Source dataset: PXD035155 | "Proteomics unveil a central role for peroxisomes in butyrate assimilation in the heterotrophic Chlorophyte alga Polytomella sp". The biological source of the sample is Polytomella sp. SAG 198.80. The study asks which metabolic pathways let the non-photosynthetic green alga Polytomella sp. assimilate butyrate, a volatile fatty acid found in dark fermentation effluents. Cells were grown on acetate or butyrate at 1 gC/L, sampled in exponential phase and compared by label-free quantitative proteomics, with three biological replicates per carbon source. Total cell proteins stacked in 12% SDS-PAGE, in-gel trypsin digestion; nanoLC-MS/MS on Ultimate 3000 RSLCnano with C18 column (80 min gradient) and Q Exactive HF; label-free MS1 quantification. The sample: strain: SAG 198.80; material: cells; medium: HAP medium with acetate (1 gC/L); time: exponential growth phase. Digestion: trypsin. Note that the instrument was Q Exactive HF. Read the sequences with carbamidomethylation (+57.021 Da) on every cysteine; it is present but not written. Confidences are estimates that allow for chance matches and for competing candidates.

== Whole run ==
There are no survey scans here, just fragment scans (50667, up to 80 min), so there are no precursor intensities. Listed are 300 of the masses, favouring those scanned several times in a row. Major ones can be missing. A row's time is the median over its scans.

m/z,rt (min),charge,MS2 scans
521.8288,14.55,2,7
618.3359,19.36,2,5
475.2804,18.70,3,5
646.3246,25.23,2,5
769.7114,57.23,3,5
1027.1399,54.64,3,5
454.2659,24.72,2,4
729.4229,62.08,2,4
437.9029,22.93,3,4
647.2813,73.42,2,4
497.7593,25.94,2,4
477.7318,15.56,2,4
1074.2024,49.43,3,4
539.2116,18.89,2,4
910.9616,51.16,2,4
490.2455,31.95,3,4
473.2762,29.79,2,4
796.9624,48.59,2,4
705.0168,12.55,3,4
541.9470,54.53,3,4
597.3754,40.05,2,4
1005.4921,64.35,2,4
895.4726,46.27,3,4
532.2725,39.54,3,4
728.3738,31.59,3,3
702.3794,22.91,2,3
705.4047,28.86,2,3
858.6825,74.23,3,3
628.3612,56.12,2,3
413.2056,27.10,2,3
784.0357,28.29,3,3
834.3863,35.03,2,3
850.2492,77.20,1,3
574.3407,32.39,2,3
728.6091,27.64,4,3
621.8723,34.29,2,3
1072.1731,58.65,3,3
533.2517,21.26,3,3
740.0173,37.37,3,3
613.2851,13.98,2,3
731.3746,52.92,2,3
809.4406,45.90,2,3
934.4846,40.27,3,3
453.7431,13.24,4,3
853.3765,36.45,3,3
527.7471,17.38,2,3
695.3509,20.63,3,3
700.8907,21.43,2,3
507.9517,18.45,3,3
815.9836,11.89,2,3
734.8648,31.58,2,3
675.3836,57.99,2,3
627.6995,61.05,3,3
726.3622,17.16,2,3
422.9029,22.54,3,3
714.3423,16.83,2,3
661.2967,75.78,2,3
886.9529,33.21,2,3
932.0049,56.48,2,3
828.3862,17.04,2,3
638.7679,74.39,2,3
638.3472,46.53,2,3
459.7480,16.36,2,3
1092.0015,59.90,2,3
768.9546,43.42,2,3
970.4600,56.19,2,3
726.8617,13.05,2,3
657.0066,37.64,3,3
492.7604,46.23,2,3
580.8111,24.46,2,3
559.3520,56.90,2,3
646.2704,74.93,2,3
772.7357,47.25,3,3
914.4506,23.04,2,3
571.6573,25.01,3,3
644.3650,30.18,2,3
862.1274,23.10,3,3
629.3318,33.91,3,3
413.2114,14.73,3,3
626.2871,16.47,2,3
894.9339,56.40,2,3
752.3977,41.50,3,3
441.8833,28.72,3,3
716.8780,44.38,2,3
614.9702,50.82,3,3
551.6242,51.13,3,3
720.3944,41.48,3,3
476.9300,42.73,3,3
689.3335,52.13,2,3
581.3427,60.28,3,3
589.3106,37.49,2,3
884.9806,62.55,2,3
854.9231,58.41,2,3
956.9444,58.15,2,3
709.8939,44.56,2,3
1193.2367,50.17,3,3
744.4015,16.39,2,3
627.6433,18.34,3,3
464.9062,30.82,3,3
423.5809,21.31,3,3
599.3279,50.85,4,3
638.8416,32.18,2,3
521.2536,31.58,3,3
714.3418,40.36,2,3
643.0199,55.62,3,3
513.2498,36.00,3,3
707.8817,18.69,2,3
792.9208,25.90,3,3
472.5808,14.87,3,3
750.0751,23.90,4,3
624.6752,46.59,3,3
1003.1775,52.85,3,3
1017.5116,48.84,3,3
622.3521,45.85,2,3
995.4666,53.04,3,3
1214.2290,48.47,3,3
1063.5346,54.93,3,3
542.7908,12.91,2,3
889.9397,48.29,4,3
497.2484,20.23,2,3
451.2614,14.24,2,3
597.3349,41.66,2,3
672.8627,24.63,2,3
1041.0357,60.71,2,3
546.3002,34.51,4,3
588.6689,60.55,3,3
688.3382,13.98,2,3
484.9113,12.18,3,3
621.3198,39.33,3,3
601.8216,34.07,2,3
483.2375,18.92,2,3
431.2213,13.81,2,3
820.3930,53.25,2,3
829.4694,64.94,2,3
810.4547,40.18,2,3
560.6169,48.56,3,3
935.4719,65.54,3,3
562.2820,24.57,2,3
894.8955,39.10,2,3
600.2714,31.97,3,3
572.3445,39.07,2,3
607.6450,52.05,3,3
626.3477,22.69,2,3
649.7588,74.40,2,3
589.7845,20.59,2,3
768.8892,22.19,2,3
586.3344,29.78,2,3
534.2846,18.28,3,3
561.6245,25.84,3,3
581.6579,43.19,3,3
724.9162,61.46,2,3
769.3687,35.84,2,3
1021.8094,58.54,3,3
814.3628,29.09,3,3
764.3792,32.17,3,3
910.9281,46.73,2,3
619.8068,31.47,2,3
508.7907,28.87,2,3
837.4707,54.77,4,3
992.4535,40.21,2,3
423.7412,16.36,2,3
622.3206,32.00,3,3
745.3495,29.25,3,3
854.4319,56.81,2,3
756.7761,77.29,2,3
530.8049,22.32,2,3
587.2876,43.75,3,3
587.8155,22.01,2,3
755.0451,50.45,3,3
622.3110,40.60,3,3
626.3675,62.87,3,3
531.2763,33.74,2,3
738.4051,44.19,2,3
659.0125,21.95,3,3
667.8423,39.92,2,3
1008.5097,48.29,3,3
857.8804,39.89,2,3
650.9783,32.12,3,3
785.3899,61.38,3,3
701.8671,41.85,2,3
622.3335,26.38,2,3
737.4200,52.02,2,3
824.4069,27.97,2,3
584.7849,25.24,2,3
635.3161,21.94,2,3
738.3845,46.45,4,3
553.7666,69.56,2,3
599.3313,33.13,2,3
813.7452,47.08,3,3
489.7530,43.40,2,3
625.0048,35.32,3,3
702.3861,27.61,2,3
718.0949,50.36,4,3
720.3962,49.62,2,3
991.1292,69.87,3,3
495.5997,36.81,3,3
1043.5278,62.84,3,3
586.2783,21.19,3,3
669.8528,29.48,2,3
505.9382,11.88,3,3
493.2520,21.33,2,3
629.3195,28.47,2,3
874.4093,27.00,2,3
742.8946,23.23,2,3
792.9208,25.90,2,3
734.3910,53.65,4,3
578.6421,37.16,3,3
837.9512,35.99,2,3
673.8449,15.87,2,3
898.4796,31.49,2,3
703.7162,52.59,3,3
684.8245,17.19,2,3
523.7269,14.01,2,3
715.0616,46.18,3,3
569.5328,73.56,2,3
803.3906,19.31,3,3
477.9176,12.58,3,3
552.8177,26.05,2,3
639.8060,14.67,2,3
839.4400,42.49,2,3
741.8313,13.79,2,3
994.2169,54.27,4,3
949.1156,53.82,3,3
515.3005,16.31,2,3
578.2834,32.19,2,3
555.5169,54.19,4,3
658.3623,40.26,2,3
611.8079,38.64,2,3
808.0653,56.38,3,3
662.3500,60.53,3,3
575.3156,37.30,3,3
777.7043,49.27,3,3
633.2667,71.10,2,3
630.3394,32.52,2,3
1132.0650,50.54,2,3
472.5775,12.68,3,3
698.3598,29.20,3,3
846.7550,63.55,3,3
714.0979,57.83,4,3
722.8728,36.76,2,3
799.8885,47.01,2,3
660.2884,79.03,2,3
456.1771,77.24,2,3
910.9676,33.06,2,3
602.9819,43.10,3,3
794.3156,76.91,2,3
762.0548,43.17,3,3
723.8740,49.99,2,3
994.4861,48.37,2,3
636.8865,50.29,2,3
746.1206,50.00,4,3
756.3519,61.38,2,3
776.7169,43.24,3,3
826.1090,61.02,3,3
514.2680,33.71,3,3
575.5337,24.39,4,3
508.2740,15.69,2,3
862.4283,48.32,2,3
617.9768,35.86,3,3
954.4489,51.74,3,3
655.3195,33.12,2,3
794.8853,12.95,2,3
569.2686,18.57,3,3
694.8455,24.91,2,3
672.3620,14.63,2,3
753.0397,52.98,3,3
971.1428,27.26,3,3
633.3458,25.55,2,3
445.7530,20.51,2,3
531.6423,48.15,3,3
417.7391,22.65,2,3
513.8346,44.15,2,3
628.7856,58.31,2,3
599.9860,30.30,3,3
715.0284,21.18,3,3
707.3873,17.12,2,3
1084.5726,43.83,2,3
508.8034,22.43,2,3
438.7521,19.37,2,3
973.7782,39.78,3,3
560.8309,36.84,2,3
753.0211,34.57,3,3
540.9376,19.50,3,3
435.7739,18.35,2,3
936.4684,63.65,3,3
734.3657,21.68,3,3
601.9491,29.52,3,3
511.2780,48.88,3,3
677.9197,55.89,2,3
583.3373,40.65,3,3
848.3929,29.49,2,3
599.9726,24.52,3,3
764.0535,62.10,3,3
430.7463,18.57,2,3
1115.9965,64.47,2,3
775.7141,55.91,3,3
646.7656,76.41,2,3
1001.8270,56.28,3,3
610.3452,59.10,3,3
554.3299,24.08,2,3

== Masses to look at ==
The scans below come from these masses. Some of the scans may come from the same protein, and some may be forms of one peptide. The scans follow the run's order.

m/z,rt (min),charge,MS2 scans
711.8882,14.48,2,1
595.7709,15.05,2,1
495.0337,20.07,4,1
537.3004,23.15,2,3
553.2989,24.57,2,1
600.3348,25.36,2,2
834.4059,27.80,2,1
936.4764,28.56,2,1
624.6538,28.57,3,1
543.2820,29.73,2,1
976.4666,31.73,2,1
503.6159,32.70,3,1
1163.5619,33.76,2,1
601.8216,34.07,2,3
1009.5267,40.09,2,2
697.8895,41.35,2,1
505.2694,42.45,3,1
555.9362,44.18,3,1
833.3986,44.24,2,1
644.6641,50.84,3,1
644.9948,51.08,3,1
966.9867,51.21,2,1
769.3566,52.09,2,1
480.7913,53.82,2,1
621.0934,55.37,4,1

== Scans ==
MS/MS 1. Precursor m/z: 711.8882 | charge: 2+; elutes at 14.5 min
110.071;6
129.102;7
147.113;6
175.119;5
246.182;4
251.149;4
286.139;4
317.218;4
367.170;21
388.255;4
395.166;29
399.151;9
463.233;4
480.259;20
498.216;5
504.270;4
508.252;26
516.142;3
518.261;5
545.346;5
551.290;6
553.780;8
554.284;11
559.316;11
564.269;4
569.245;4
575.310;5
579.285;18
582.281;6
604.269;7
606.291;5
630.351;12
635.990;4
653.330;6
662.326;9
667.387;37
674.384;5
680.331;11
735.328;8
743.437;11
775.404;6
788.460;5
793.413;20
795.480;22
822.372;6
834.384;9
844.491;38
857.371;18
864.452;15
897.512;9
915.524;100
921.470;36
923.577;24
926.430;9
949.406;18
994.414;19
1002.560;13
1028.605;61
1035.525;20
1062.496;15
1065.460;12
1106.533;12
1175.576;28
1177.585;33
Fragment matches: y(1) +K (147.113), y(2) +V (246.182), y(3) +A (317.218), y(4) +A (388.255), y(6) +GN (559.316), y(7) +A (630.351), y(8) +L (743.437), y(9) +T (844.491), y(10) +A (915.524), y(11) +L (1028.605), b(4) (395.166), b(5) +L (508.252), b(6) +A (579.285), b(7) +T (680.331), b(8) +L (793.413), b(9) +A (864.452), b(10) +G (921.470), b(11) +N (1035.525), b(11)^2+ (518.261), b(12) +A (1106.533), b(12)^2+ (553.780), b(13) +A (1177.585), y(1)-H2O (129.102), y(10)-H2O (897.512), y(14)-H2O^2+ (674.384), b(7)-H2O (662.326), b(8)-H2O (775.404), a(4) (367.170), a(6) (551.290), int HL (251.149), immonium H (110.071)
Peptide call: GEAHLATLAGNAAVK
Reliability: 0.99
Not ruled out: none

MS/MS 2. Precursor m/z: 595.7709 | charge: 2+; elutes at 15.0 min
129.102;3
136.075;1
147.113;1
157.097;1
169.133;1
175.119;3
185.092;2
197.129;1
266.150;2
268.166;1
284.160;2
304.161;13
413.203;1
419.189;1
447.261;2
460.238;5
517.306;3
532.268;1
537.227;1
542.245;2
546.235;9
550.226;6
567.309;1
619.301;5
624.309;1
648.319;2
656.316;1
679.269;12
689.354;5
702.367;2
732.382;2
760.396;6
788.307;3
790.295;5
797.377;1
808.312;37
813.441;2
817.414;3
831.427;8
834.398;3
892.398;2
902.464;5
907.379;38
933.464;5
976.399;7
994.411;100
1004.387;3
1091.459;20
Fragment matches: y(1) +R (175.119), y(2) +E (304.161), y(3) +D (419.189), y(4) +M (550.226), y(5) +E (679.269), y(6) +E (808.312), y(7) +V (907.379), y(8) +S (994.411), y(9) +P (1091.459), y(9)^2+ (546.235), b(2) +VP (197.129), b(3) +S (284.160), y(6)-H2O (790.295), y(8)-H2O (976.399), y(9)-H2O^2+ (537.227), b(3)-H2O (266.150), a(2) (169.133), int PS-CO (157.097), int PS (185.092), int PSVE (413.203), int PSVEE (542.245)
Peptide call: VPSVEEMDER
Reliability: 0.99
Not ruled out: none

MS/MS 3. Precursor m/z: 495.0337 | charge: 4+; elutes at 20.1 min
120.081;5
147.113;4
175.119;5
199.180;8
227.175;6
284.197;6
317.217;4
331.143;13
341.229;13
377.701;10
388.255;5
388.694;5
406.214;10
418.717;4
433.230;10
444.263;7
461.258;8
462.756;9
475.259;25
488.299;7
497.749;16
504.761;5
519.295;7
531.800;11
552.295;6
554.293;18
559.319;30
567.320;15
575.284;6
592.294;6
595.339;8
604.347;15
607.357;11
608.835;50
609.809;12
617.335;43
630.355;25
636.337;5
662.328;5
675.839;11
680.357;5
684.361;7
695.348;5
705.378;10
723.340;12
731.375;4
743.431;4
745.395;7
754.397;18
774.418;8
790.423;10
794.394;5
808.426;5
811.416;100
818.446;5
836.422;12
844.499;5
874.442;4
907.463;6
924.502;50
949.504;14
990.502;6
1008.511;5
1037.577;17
Compared with scan 1, the neutral mass is about 554.34 Da heavier. The peaks in common include scan 1's y(1), y(3), y(4), y(6) and y(7). Moved by the same mass: scan 1's b(4) to 949.504 (b(9) here).
Fragment matches: y(1) +K (147.113), y(3) +AV (317.217), y(4) +A (388.255), y(6) +GN (559.319), y(7) +A (630.355), b(2) +LL (227.175), b(9) (949.504), b(9)^2+ (475.259), b(10)^2+ +L (531.800), b(11)^2+ +A (567.320), b(6)-NH3 (595.339), b(12)-H2O^2+ (608.835), a(2) (199.180)
Peptide call: LLAEKGEAHLATLAGNAAVK
Reliability: 0.99
Not ruled out: none

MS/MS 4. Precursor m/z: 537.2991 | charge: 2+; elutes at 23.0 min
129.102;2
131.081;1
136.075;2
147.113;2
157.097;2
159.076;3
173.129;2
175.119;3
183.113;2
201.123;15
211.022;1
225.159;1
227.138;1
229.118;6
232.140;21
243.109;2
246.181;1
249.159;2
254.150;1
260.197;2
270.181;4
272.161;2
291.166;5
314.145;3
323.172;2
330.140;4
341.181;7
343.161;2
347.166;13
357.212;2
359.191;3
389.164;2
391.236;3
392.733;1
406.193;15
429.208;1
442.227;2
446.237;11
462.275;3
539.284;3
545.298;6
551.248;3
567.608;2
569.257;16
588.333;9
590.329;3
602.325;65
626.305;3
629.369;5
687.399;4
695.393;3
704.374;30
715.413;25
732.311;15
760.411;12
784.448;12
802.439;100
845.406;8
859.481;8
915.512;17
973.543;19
Fragment matches: y(1) +R (175.119), y(2) +G (232.140), y(3) +N(deam) (347.166), y(4) +V (446.237), y(5) +V (545.298), y(6) +G (602.325), y(7) +L (715.413), y(8) +S (802.439), y(9) +I (915.512), b(2) +SA (159.076), b(3) +I (272.161), b(4) +S (359.191), y(3)-NH3 (330.140), y(4)-NH3 (429.208), b(3)-H2O (254.150), b(4)-H2O (341.181), a(2) (131.081), int GV-CO (129.102), int GV (157.097), int IS-CO (173.129), int IS-H2O (183.113), int IS (201.123), int LGV (270.181), int SLGV (357.212)
Peptide call: SAISLGVVN(deam)GR
Reliability: 0.99
Not ruled out: none

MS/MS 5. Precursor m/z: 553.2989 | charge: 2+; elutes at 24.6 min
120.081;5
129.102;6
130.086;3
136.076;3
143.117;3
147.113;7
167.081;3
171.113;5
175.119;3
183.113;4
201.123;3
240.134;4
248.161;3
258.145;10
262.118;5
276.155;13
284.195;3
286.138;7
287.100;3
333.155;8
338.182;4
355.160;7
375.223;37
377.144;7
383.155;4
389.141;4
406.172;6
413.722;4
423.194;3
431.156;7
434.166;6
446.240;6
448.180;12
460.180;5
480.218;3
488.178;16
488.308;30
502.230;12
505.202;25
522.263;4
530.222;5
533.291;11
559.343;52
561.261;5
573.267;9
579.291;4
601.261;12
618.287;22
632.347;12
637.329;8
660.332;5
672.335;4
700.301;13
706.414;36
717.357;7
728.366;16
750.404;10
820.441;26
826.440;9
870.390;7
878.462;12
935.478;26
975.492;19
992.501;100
Fragment matches: y(1) +K (147.113), y(2) +E (276.155), y(3) +V (375.223), y(4) +I (488.308), y(5) +A (559.343), y(6) +F (706.414), y(8) +DN (935.478), y(9) +G (992.501), b(2) +LG (171.113), b(3) +D (286.138), b(6) +NFA (618.287), y(1)-H2O (129.102), y(1)-NH3 (130.086), b(4)-NH3 (383.155), b(5)-NH3 (530.222), b(6)-NH3 (601.261), a(2) (143.117), a(3) (258.145), int NF (262.118), int AIV (284.195), int GDN (287.100), int NFA (333.155), int DNF (377.144), int GDNF (434.166), int NFAI (446.240), int DNFA (448.180), immonium F (120.081)
Peptide call: LGDNFAIVEK
Reliability: 0.99
Not ruled out: none

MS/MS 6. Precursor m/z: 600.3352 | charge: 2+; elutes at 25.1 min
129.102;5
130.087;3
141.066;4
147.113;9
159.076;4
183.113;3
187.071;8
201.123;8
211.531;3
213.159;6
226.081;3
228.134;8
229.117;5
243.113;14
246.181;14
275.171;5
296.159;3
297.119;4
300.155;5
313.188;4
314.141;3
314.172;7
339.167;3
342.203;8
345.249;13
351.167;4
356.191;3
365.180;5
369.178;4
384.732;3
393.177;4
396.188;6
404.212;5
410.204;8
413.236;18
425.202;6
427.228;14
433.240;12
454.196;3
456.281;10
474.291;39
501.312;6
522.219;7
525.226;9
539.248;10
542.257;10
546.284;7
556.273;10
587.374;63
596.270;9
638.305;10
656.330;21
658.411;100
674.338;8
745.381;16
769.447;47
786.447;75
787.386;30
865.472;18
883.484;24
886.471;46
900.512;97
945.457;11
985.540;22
Fragment matches: y(1) +K (147.113), y(2) +V (246.181), y(3) +V (345.249), y(4) +E (474.291), y(5) +I (587.374), y(6) +A (658.411), y(8) +NQ (900.512), b(2) +AD (187.071), b(3) +L (300.155), b(5) +NQ (542.257), y(1)-H2O (129.102), y(1)-NH3 (130.087), y(4)-H2O (456.281), y(7)-NH3 (769.447), y(7)-H2O^2+ (384.732), y(8)-NH3 (883.484), b(4)-H2O (396.188), b(5)-NH3 (525.226), b(6)-NH3 (596.270), a(2) (159.076), int DL-CO (201.123), int LN (228.134), int DL (229.117), int AIE-H2O (296.159), int QAI (313.188), int AIE (314.172), int IEV (342.203), int LNQ (356.191), int AIEV (413.236), int LNQA (427.228)
Peptide call: ADLNQAIEVVK
Reliability: 0.99
Not ruled out: none

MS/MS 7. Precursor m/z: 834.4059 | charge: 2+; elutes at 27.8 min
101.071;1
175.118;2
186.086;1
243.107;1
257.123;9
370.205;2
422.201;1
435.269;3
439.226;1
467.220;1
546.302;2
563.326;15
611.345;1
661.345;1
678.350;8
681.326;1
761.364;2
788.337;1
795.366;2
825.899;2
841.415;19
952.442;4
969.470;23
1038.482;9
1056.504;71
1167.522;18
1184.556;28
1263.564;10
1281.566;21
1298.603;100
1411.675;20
Fragment matches: y(1) +R (175.118), y(3) +FL (435.269), y(4) +Q (563.326), y(5) +D (678.350), y(6) +Y (841.415), y(7) +Q (969.470), y(8) +S (1056.504), y(9) +Q (1184.556), y(10) +N (1298.603), y(11) +I (1411.675), b(3) +AGQ (257.123), b(4) +I (370.205), y(4)-NH3 (546.302), y(7)-NH3 (952.442), y(10)-NH3 (1281.566), y(12)-H2O^2+ (761.364), b(5)-NH3 (467.220), b(7)-H2O (681.326), a(2) (101.071), precursor-NH3^2+ (825.899), int GQ (186.086), int NQ (243.107)
Peptide call: AGQINQSQYDQFLR
Reliability: 0.99
Not ruled out: none

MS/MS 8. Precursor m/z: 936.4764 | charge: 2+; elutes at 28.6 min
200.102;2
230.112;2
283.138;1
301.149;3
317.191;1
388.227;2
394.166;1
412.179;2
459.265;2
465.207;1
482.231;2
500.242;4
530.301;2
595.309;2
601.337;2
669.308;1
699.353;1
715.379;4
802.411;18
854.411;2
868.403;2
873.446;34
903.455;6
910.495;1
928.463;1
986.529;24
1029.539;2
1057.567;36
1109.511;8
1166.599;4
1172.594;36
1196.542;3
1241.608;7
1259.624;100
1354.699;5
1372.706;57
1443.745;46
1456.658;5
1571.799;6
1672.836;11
Fragment matches: y(3) +AAR (317.191), y(4) +A (388.227), y(5) +A (459.265), y(6) +A (530.301), y(7) +A (601.337), y(8) +N (715.379), y(9) +S (802.411), y(10) +A (873.446), y(11) +L (986.529), y(12) +A (1057.567), y(13) +D (1172.594), y(14) +S (1259.624), y(15) +L (1372.706), y(16) +A (1443.745), y(17) +Q (1571.799), y(18) +T (1672.836), b(2) +AQ (200.102), b(3) +T (301.149), b(5) +QA (500.242), y(14)-H2O (1241.608), y(15)-H2O (1354.699), b(3)-H2O (283.138), b(4)-NH3 (412.179), b(5)-H2O (482.231), b(9)-H2O (868.403), int QT (230.112)
Peptide call: AQTQALSDALASNAAAAAAR
Reliability: 0.99
Not ruled out: none

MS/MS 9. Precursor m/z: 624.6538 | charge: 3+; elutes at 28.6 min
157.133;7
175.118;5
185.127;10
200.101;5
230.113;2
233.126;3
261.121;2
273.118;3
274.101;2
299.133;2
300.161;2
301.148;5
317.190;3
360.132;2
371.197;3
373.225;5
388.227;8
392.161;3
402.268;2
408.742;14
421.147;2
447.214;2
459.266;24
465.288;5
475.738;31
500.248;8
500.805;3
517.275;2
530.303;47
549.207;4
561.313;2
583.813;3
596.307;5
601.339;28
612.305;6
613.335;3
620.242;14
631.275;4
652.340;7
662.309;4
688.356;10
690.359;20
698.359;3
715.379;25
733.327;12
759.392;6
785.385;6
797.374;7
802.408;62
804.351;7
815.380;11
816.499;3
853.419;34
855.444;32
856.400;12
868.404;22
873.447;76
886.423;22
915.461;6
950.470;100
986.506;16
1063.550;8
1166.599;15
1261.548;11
The same neutral mass as scan 8, in a different charge state and at about the same time. The peaks in common include scan 8's y(3), y(4), y(5), y(6), y(7), y(8), y(9) and y(10).
Fragment matches: y(1) +R (175.118), y(3) +AA (317.190), y(4) +A (388.227), y(5) +A (459.266), y(6) +A (530.303), y(7) +A (601.339), y(8) +N (715.379), y(9) +S (802.408), y(10) +A (873.447), b(2) +AQ (200.101), b(3) +T (301.148), b(5) +QA (500.248), b(6) +L (613.335), b(8) +SD (815.380), b(9) +A (886.423), y(3)-NH3 (300.161), y(4)-NH3 (371.197), y(8)-NH3 (698.359), y(9)-NH3 (785.385), y(10)-H2O (855.444), b(6)-NH3 (596.307), b(8)-H2O (797.374), b(9)-H2O (868.404), int AL-CO (157.133), int AL (185.127), int QT (230.113), int ASN (273.118), int SDA (274.101)
Peptide call: AQTQALSDALASNAAAAAAR
Reliability: 0.99
Not ruled out: none

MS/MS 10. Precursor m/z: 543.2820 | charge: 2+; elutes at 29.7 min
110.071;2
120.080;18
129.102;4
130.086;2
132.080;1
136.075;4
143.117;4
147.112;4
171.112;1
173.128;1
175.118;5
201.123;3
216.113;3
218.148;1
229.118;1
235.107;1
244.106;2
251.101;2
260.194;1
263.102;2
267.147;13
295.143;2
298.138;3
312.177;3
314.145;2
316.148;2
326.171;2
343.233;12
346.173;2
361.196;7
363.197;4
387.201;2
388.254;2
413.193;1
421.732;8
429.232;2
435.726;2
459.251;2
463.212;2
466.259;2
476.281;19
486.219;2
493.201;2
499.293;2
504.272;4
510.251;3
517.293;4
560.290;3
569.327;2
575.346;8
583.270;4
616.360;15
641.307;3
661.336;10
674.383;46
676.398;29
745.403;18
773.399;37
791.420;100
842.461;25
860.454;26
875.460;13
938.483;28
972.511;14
Fragment matches: y(1) +K (147.112), y(2) +L (260.194), y(4) +GA (388.254), y(5) +E (517.293), y(6) +V (616.360), y(7) +E (745.403), y(8) +P (842.461), y(8)^2+ (421.732), b(2) +GW (244.106), y(1)-H2O (129.102), y(1)-NH3 (130.086), a(2) (216.113)
Peptide call: GWPEVEGALK
Reliability: 0.99
Not ruled out: none

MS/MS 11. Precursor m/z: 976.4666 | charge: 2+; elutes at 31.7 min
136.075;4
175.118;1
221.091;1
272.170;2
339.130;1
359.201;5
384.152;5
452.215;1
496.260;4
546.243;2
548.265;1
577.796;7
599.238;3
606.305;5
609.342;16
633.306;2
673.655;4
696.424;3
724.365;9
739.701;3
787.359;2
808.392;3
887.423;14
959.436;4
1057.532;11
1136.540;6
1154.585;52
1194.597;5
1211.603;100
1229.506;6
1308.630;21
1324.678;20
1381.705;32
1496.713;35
Fragment matches: y(1) +R (175.118), y(2) +P (272.170), y(3) +S (359.201), y(4) +H (496.260), y(5) +I (609.342), y(6) +D (724.365), y(7) +Y (887.423), y(9) +GL (1057.532), y(10) +P (1154.585), y(10)^2+ (577.796), y(11) +G (1211.603), y(11)^2+ (606.305), y(12) +I (1324.678), y(13) +G (1381.705), b(2) +YG (221.091), b(3) +Y (384.152), immonium Y (136.075)
Peptide call: YGYAN(deam)GIGPGLYDIHSPR at M+1
Reliability: 0.90
Not ruled out: none

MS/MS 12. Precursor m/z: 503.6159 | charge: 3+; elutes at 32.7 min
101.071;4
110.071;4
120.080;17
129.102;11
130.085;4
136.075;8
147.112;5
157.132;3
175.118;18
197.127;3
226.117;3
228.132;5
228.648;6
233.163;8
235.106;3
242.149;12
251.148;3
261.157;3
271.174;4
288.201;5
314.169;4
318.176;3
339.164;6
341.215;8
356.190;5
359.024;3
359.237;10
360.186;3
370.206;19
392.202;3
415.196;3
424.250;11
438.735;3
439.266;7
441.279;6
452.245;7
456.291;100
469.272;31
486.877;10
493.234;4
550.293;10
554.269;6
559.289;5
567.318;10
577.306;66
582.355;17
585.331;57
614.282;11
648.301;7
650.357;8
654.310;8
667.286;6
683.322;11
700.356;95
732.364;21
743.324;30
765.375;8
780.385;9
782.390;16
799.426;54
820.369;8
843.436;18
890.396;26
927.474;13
Fragment matches: y(1) +R (175.118), y(2) +I (288.201), y(3) +A (359.237), y(4) +P (456.291), y(4)^2+ (228.648), y(5) +E (585.331), y(6) +D (700.356), y(7) +V (799.426), y(8) +Q (927.474), b(3) +AGI (242.149), b(4) +Q (370.206), b(5) +V (469.272), b(6) +I (582.355), y(2)-NH3 (271.174), y(4)-NH3 (439.266), y(5)-H2O (567.318), y(7)-NH3 (782.390), b(5)-NH3 (452.245), a(2) (101.071), a(5) (441.279), int QV (228.132), int IQV (341.215)
Peptide call: AGIQVIQVDEPAIR
Reliability: 0.99
Not ruled out: none

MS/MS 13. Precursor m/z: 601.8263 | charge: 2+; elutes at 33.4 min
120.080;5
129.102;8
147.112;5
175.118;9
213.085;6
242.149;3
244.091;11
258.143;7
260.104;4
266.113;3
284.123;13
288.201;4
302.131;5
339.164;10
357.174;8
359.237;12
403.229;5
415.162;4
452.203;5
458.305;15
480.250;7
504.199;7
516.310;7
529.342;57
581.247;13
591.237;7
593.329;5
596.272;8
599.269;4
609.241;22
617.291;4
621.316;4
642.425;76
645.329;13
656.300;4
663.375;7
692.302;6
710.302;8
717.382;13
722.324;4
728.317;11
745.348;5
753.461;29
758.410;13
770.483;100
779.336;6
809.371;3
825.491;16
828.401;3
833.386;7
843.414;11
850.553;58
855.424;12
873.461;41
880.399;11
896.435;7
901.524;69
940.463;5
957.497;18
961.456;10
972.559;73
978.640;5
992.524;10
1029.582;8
Fragment matches: y(1) +R (175.118), y(2) +I (288.201), y(3) +A (359.237), y(4) +V (458.305), y(5) +A (529.342), y(6) +L (642.425), y(7) +Q (770.483), y(8) +M (901.524), y(9) +A (972.559), b(3) +ETA (302.131), b(7) (745.348), y(7)-NH3 (753.461), b(2)-H2O (213.085), b(3)-H2O (284.123), b(4)-H2O (415.162), b(6)-H2O (656.300), b(7)-NH3 (728.317), int QL (242.149), int MQ (260.104)
Peptide call: ETAMQLAVAIR
Reliability: 0.99
Not ruled out: none

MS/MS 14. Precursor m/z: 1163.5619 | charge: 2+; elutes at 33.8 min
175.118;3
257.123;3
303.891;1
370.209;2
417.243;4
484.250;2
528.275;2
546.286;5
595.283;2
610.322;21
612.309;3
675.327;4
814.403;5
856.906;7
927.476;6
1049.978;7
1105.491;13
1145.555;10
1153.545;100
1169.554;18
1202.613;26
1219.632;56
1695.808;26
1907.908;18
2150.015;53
Fragment matches: y(1) +R (175.118), y(3) +IE (417.243), y(4) +E (546.286), y(5) +E (675.327), y(9) (1219.632), y(9)^2+ (610.322), y(13)^2+ (856.906), b(3) +AGQ (257.123), b(4) +I (370.209), b(5) +N (484.250), b(6) +Q (612.309), b(10) (1105.491), b(16) (1907.908), b(18) +IE (2150.015), y(4)-H2O (528.275), y(6)-NH3 (814.403), y(7)-NH3 (927.476), y(9)-NH3 (1202.613), y(13)-NH3 (1695.808), b(6)-NH3 (595.283), precursor-H2O^2+ (1153.545)
Peptide call: AGQINQSQYDQFLREEIER at M+2
Reliability: 0.99
Not ruled out: none

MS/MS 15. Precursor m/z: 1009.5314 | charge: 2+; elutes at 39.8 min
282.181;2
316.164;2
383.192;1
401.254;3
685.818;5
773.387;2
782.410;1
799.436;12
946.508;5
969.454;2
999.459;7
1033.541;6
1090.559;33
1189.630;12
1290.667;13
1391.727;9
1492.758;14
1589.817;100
Fragment matches: y(7) (799.436), y(8) +F (946.508), y(9) +S (1033.541), y(10) +G (1090.559), y(11) +V (1189.630), y(12) +T (1290.667), y(13) +T (1391.727), y(14) +T (1492.758), y(15) +P (1589.817), b(3) +LPA (282.181), y(7)-NH3 (782.410), int PAF (316.164)
Peptide call: LPAFPTTTVGSFPQTAQVR
Reliability: 0.99
Not ruled out: none

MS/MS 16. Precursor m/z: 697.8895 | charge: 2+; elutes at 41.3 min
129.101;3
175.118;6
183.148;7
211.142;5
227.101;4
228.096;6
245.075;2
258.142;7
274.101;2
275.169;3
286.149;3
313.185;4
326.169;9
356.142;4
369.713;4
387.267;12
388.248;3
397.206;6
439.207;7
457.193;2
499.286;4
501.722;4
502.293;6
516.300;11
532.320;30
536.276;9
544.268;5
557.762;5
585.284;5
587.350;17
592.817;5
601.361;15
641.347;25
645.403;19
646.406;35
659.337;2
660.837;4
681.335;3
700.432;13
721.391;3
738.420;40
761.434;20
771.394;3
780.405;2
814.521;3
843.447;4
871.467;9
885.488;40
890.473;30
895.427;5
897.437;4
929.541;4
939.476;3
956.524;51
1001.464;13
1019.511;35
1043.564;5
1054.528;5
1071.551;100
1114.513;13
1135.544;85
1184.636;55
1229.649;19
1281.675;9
Fragment matches: y(1) +R (175.118), y(3) +LV (387.267), y(4) +D (502.293), y(5) +V (601.361), y(6) +H (738.420), y(6)^2+ (369.713), y(7) +F (885.488), y(8) +A (956.524), y(9) +D (1071.551), y(9)^2+ (536.276), y(10) +I (1184.636), y(10)^2+ (592.817), y(11) +P (1281.675), y(11)^2+ (641.347), b(2) +LP (211.142), y(6)-NH3 (721.391), y(9)-NH3 (1054.528), a(2) (183.148), int PID (326.169), int PIDA (397.206), int PIDAFH (681.335)
Peptide call: LPIDAFHVDLVR
Reliability: 0.99
Not ruled out: none

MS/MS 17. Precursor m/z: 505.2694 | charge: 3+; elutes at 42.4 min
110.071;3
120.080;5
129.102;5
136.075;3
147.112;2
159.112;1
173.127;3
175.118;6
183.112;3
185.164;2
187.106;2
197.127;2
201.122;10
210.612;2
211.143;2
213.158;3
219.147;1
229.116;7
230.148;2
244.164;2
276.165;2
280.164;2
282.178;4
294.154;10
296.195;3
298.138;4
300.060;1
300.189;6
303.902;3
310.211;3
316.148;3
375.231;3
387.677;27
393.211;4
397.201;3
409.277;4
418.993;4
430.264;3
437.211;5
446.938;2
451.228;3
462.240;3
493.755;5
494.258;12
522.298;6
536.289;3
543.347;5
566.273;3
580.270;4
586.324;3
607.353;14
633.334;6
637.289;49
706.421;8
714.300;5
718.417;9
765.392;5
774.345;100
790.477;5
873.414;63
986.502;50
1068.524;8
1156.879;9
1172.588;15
Fragment matches: y(1) +R (175.118), y(3) +FE (451.228), y(4) +E (580.270), y(5) +G (637.289), y(6) +H (774.345), y(6)^2+ (387.677), y(7) +V (873.414), y(7)^2+ (437.211), y(8) +L (986.502), y(8)^2+ (493.755), y(10) +SV (1172.588), b(2) +LD (229.116), a(2) (201.122), int SV-CO (159.112), int VL-CO (185.164), int SV (187.106), int VL (213.158), int ISV-H2O (282.178), int VHG (294.154), int DIS-H2O (298.138), int ISV (300.189), int DIS (316.148), immonium H (110.071), immonium F (120.080)
Peptide call: LDISVLVHGEFER
Reliability: 0.99
Not ruled out: none

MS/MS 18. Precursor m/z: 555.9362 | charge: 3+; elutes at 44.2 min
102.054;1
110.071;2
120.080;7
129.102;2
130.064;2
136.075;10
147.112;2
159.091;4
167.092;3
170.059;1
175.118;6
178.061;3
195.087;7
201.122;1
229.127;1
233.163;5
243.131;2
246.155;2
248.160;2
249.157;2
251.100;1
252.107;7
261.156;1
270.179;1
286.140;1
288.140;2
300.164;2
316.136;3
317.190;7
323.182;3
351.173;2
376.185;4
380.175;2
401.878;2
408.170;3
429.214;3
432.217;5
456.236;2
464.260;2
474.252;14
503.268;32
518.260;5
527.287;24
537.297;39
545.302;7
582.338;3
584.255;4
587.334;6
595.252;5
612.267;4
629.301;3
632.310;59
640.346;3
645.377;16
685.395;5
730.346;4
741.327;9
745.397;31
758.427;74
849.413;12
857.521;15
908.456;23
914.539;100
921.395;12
Fragment matches: y(1) +R (175.118), y(2) +A (246.155), y(3) +A (317.190), y(4) +W (503.268), y(5) +E (632.310), y(6) +L (745.397), y(7) +Y (908.456), b(5) (629.301), b(7) +EY (921.395), y(2)-NH3 (229.127), y(3)-NH3 (300.164), b(5)-NH3 (612.267), int LEW (429.214), immonium E (102.054), immonium Y (136.075), immonium W (159.091)
Peptide call: KADWQEYLEWAAR
Reliability: 0.99
Not ruled out: none

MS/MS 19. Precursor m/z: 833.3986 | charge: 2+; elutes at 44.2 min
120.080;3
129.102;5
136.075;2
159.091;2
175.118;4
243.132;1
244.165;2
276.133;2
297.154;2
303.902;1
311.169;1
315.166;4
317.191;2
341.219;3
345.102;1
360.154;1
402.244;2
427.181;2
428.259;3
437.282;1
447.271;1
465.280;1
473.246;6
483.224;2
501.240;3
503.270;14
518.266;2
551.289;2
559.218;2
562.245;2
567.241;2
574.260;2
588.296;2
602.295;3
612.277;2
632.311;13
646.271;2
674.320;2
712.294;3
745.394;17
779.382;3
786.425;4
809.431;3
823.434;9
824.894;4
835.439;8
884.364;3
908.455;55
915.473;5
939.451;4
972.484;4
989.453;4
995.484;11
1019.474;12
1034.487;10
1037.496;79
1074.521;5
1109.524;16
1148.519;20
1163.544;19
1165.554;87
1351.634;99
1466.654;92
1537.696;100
Same neutral mass as scan 18, at another charge and at about the same time. The peaks in common include scan 18's y(1), y(3), y(4), y(5), y(6) and y(7).
Fragment matches: y(1) +R (175.118), y(3) +AA (317.191), y(4) +W (503.270), y(5) +E (632.311), y(6) +L (745.394), y(7) +Y (908.455), y(8) +E (1037.496), y(9) +Q (1165.554), y(10) +W (1351.634), y(11) +D (1466.654), y(12) +A (1537.696), b(3) +KAD (315.166), b(4) +W (501.240), b(8) (1034.487), y(9)-NH3 (1148.519), b(3)-H2O (297.154), b(5)-NH3 (612.277), a(4) (473.246), int LE (243.132), immonium Y (136.075), immonium W (159.091)
Peptide call: KADWQEYLEWAAR
Reliability: 0.99
Not ruled out: none

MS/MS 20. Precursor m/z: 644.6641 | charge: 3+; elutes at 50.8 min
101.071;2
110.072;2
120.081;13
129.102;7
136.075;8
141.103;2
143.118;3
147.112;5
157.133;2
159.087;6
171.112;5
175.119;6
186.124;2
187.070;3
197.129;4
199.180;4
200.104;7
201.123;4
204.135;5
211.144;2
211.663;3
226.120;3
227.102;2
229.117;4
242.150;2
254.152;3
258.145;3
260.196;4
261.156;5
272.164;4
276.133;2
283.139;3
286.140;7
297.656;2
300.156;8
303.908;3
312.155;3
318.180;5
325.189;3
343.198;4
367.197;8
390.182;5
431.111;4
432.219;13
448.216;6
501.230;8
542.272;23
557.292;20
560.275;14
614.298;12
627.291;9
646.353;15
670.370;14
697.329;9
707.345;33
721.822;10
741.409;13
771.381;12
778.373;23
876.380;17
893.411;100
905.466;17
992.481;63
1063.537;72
Fragment matches: y(1) +K (147.112), y(2) +N (261.156), y(3) +G (318.180), y(4) +N (432.219), y(5) +Q (560.275), y(6) +F (707.345), y(7) +A (778.373), y(8) +D (893.411), y(9) +V (992.481), y(10) +A (1063.537), b(2) +LG (171.112), b(3) +E (300.156), b(6) +VSA (557.292), b(7) +I (670.370), b(8) +A (741.409), y(1)-H2O (129.102), y(8)-NH3 (876.380), a(2) (143.118), a(3) (272.164), int GE (187.070), int AQ (200.104), int EV-CO (201.123), int EV (229.117), int VSA (258.145), int FQ (276.133), int GEV (286.140), int SAIA (343.198), immonium Q (101.071), immonium F (120.081)
Peptide call: LGEVSAIAQAVDAFQNGNK
Reliability: 0.99
Not ruled out: none

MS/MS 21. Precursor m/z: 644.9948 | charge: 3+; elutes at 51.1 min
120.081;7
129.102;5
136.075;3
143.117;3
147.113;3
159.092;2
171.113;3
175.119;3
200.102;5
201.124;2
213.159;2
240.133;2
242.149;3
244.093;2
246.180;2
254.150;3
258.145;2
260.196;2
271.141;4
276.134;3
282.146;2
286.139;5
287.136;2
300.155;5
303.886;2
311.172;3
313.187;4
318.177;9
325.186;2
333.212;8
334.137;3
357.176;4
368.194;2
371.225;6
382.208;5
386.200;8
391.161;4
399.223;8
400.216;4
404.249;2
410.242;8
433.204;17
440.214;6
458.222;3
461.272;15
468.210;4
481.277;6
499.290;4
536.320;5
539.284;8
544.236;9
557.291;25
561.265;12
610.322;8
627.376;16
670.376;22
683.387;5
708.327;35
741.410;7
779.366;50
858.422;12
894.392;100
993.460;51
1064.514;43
Against scan 20, the neutral mass is about 0.99 Da heavier. Recurring here: scan 20's b(2), b(3), b(6), b(7), b(8), y(1) and y(3). Moved by the same mass: scan 20's y(4) to 433.204, y(5) to 561.265, y(6) to 708.327, y(7) to 779.366, y(8) to 894.392.
Fragment matches: y(1) +K (147.113), y(3) +GN (318.177), y(4) +N(deam) (433.204), y(5) +Q (561.265), y(6) +F (708.327), y(7) +A (779.366), y(8) +D (894.392), y(9) +V (993.460), b(2) +LG (171.113), b(3) +E (300.155), b(4) +V (399.223), b(6) +SA (557.291), b(7) +I (670.376), b(8) +A (741.410), y(1)-H2O (129.102), y(5)-NH3 (544.236), b(3)-H2O (282.146), b(6)-H2O (539.284), a(2) (143.117), int AQ (200.102), int VSA-H2O (240.133), int QN(deam) (244.093), int VSA (258.145), int AQA (271.141), int FQ (276.134), int GEV (286.139), int IAQ (313.187), int DAF (334.137), int AVDA (357.176), int FQN(deam) (391.161), immonium F (120.081)
Peptide call: LGEVSAIAQAVDAFQN(deam)GNK
Reliability: 0.98
Not ruled out: none

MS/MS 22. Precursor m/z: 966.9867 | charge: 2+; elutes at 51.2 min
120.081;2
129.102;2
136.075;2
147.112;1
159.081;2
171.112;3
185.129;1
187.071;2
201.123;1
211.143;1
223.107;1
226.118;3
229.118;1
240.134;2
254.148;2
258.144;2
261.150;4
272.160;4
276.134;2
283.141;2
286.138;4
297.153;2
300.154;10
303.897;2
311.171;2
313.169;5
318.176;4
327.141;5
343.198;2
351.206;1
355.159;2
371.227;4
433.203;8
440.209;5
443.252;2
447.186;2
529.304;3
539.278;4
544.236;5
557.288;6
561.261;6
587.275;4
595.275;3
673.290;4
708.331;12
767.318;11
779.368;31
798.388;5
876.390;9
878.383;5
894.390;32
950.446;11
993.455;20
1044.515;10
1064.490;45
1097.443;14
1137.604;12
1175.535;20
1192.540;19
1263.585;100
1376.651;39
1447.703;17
Same neutral mass as scan 21, at another charge and at about the same time. Recurring here: scan 21's y(1), y(3), y(4), y(5), y(6), y(7), y(8) and y(9).
Fragment matches: y(1) +K (147.112), y(2) +N (261.150), y(3) +G (318.176), y(4) +N(deam) (433.203), y(5) +Q (561.261), y(6) +F (708.331), y(7) +A (779.368), y(8) +D (894.390), y(9) +V (993.455), y(10) +A (1064.490), y(11) +Q (1192.540), y(12) +A (1263.585), y(13) +I (1376.651), y(14) +A (1447.703), b(2) +LG (171.112), b(3) +E (300.154), b(6) +VSA (557.288), y(1)-H2O (129.102), y(5)-NH3 (544.236), y(8)-H2O (876.390), y(11)-NH3 (1175.535), b(6)-H2O (539.278), a(3) (272.160), int AI (185.129), int GE (187.071), int EV-CO (201.123), int EV (229.118), int VSA-H2O (240.134), int VSA (258.144), int FQ (276.134), int GEV (286.138), int SAIA (343.198), int VSAI (371.227), immonium F (120.081)
Peptide call: LGEVSAIAQAVDAFQN(deam)GNK
Reliability: 0.98
Not ruled out: none

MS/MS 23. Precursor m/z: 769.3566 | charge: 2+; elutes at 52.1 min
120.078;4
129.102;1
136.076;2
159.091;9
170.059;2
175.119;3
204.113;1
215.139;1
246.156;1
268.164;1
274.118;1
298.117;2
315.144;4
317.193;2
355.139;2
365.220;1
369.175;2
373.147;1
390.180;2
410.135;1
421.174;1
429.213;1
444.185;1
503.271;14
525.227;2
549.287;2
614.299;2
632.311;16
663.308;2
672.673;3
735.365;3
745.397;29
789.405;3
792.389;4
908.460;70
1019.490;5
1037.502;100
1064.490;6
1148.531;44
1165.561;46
Against scan 19, this peptide measures about 128.08 Da lighter. The peaks in common include that scan's y(1), y(3), y(4), y(5), y(6), y(7), y(8) and y(9). Shifted by that mass: scan 19's b(4) to 373.147 (b(3) here).
Fragment matches: y(1) +R (175.119), y(2) +A (246.156), y(3) +A (317.193), y(4) +W (503.271), y(5) +E (632.311), y(6) +L (745.397), y(7) +Y (908.460), y(8) +E (1037.502), y(9) +Q (1165.561), b(3) +ADW (373.147), y(5)-H2O (614.299), y(8)-H2O (1019.490), y(9)-NH3 (1148.531), b(3)-H2O (355.139), int WQ (315.144), int QEY (421.174), int LEW (429.213), int WQE (444.185), immonium Y (136.076), immonium W (159.091)
Peptide call: ADWQEYLEWAAR
Reliability: 0.99
Not ruled out: none

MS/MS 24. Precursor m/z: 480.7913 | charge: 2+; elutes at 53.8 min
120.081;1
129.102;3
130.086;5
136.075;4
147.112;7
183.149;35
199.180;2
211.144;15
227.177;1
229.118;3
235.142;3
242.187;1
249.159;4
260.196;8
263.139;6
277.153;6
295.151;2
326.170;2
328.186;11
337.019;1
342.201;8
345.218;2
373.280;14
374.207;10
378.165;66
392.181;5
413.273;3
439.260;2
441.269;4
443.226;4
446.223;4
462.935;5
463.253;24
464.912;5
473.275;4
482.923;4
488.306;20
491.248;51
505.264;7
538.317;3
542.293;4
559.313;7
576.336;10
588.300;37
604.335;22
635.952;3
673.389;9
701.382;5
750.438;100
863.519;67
Fragment matches: y(1) +K (147.112), y(2) +I (260.196), y(3) +L (373.280), y(4) +D (488.306), y(6) +YV (750.438), y(7) +L (863.519), b(2) +PL (211.144), b(3) +Y (374.207), b(4) +V (473.275), b(5) +D (588.300), b(6) +L (701.382), y(1)-H2O (129.102), y(1)-NH3 (130.086), y(2)-H2O (242.187), a(2) (183.149), a(6) (673.389), int LI-CO (199.180), int LI (227.177), int DL (229.118), int YV-CO (235.142), int LY-CO (249.159), int YV (263.139), int LY (277.153), int VDL (328.186), int DLI (342.201), int YVD (378.165), int VDLI (441.269), int LYVD (491.248), immonium Y (136.075)
Peptide call: PLYVDLIK
Reliability: 0.99
Not ruled out: none

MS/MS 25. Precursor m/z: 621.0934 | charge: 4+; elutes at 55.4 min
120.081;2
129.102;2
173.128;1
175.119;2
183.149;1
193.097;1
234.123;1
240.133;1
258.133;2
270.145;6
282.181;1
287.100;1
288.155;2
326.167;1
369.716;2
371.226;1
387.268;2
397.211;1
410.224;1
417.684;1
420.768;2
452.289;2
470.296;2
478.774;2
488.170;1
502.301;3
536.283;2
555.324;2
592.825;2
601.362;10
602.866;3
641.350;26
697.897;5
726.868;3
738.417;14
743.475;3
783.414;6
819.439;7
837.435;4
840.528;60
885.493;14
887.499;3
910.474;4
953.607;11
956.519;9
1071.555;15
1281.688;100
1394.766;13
Compared with scan 16, this peptide measures about 1086.58 Da heavier. The peaks in common include that scan's y(6)^2+, y(7), y(8), y(9), y(9)^2+, y(10)^2+, y(11) and y(11)^2+.
Fragment matches: y(1) +R (175.119), y(3) +LV (387.268), y(4) +D (502.301), y(5) +V (601.362), y(6) +H (738.417), y(6)^2+ (369.716), y(7) +F (885.493), y(8) +A (956.519), y(8)^2+ (478.774), y(9) +D (1071.555), y(9)^2+ (536.283), y(10)^2+ +I (592.825), y(11) +P (1281.688), y(11)^2+ (641.350), y(12) +L (1394.766), y(12)^2+ (697.897), int GDN (287.100), int EKL (371.226), int IVEK (470.296), immonium F (120.081)
Peptide call: LGDNFAIVEKLPIDAFHVDLVR
Reliability: 0.99
Not ruled out: none

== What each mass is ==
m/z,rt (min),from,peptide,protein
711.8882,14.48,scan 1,GEAHLATLAGNAAVK,5-methyltetrahydropteroyltriglutamate--homocysteine S-methyltransferase (A0A7S0UVU7)
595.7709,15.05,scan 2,VPSVEEMDER,5-methyltetrahydropteroyltriglutamate--homocysteine S-methyltransferase (A0A7S0UVU7)
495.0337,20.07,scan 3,LLAEKGEAHLATLAGNAAVK,5-methyltetrahydropteroyltriglutamate--homocysteine S-methyltransferase (A0A7S0UVU7)
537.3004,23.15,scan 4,SAISLGVVN(deam)GR,5-methyltetrahydropteroyltriglutamate--homocysteine S-methyltransferase (A0A7S0UVU7)
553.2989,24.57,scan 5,LGDNFAIVEK,5-methyltetrahydropteroyltriglutamate--homocysteine S-methyltransferase (A0A7S0UVU7)
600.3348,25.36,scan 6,ADLNQAIEVVK,5-methyltetrahydropteroyltriglutamate--homocysteine S-methyltransferase (A0A7S0UVU7)
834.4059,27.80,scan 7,AGQINQSQYDQFLR,5-methyltetrahydropteroyltriglutamate--homocysteine S-methyltransferase (A0A7S0UVU7)
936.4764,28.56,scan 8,AQTQALSDALASNAAAAAAR,5-methyltetrahydropteroyltriglutamate--homocysteine S-methyltransferase (A0A7S0UVU7)
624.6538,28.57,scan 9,AQTQALSDALASNAAAAAAR,5-methyltetrahydropteroyltriglutamate--homocysteine S-methyltransferase (A0A7S0UVU7)
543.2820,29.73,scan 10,GWPEVEGALK,5-methyltetrahydropteroyltriglutamate--homocysteine S-methyltransferase (A0A7S0UVU7)
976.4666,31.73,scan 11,YGYAN(deam)GIGPGLYDIHSPR at M+1,5-methyltetrahydropteroyltriglutamate--homocysteine S-methyltransferase (A0A7S0UVU7)
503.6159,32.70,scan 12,AGIQVIQVDEPAIR,5-methyltetrahydropteroyltriglutamate--homocysteine S-methyltransferase (A0A7S0UVU7)
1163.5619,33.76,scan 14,AGQINQSQYDQFLREEIER at M+2,5-methyltetrahydropteroyltriglutamate--homocysteine S-methyltransferase (A0A7S0UVU7)
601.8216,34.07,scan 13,ETAMQLAVAIR,5-methyltetrahydropteroyltriglutamate--homocysteine S-methyltransferase (A0A7S0UVU7)
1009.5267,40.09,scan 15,LPAFPTTTVGSFPQTAQVR,5-methyltetrahydropteroyltriglutamate--homocysteine S-methyltransferase (A0A7S0UVU7)
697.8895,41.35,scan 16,LPIDAFHVDLVR,5-methyltetrahydropteroyltriglutamate--homocysteine S-methyltransferase (A0A7S0UVU7)
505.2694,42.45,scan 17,LDISVLVHGEFER,5-methyltetrahydropteroyltriglutamate--homocysteine S-methyltransferase (A0A7S0UVU7)
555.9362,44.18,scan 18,KADWQEYLEWAAR,5-methyltetrahydropteroyltriglutamate--homocysteine S-methyltransferase (A0A7S0UVU7)
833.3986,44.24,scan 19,KADWQEYLEWAAR,5-methyltetrahydropteroyltriglutamate--homocysteine S-methyltransferase (A0A7S0UVU7)
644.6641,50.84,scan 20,LGEVSAIAQAVDAFQNGNK,5-methyltetrahydropteroyltriglutamate--homocysteine S-methyltransferase (A0A7S0UVU7)
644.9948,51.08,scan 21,LGEVSAIAQAVDAFQN(deam)GNK,5-methyltetrahydropteroyltriglutamate--homocysteine S-methyltransferase (A0A7S0UVU7)
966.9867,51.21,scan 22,LGEVSAIAQAVDAFQN(deam)GNK,5-methyltetrahydropteroyltriglutamate--homocysteine S-methyltransferase (A0A7S0UVU7)
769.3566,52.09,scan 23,ADWQEYLEWAAR,5-methyltetrahydropteroyltriglutamate--homocysteine S-methyltransferase (A0A7S0UVU7)
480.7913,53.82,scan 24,PLYVDLIK,5-methyltetrahydropteroyltriglutamate--homocysteine S-methyltransferase (A0A7S0UVU7)
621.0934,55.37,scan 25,LGDNFAIVEKLPIDAFHVDLVR,5-methyltetrahydropteroyltriglutamate--homocysteine S-methyltransferase (A0A7S0UVU7)

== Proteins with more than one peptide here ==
- Scans 1, 2, 3, 4, 5, 6, 7, 8, 9, 10, 11, 12, 13, 14, 15, 16, 17, 18, 19, 20, 21, 22, 23, 24 and 25: 21 peptides of 5-methyltetrahydropteroyltriglutamate--homocysteine S-methyltransferase (PPAR00522_LOCUS6265, A0A7S0UVU7, Polytomella parva). These scans cover residues 198-205, 258-279, 297-307, 312-322, 377-415, 457-475, 483-501, 509-521, 606-616, 625-638, 645-657, 716-743, 768-777 and 789-808 of its 828 residues.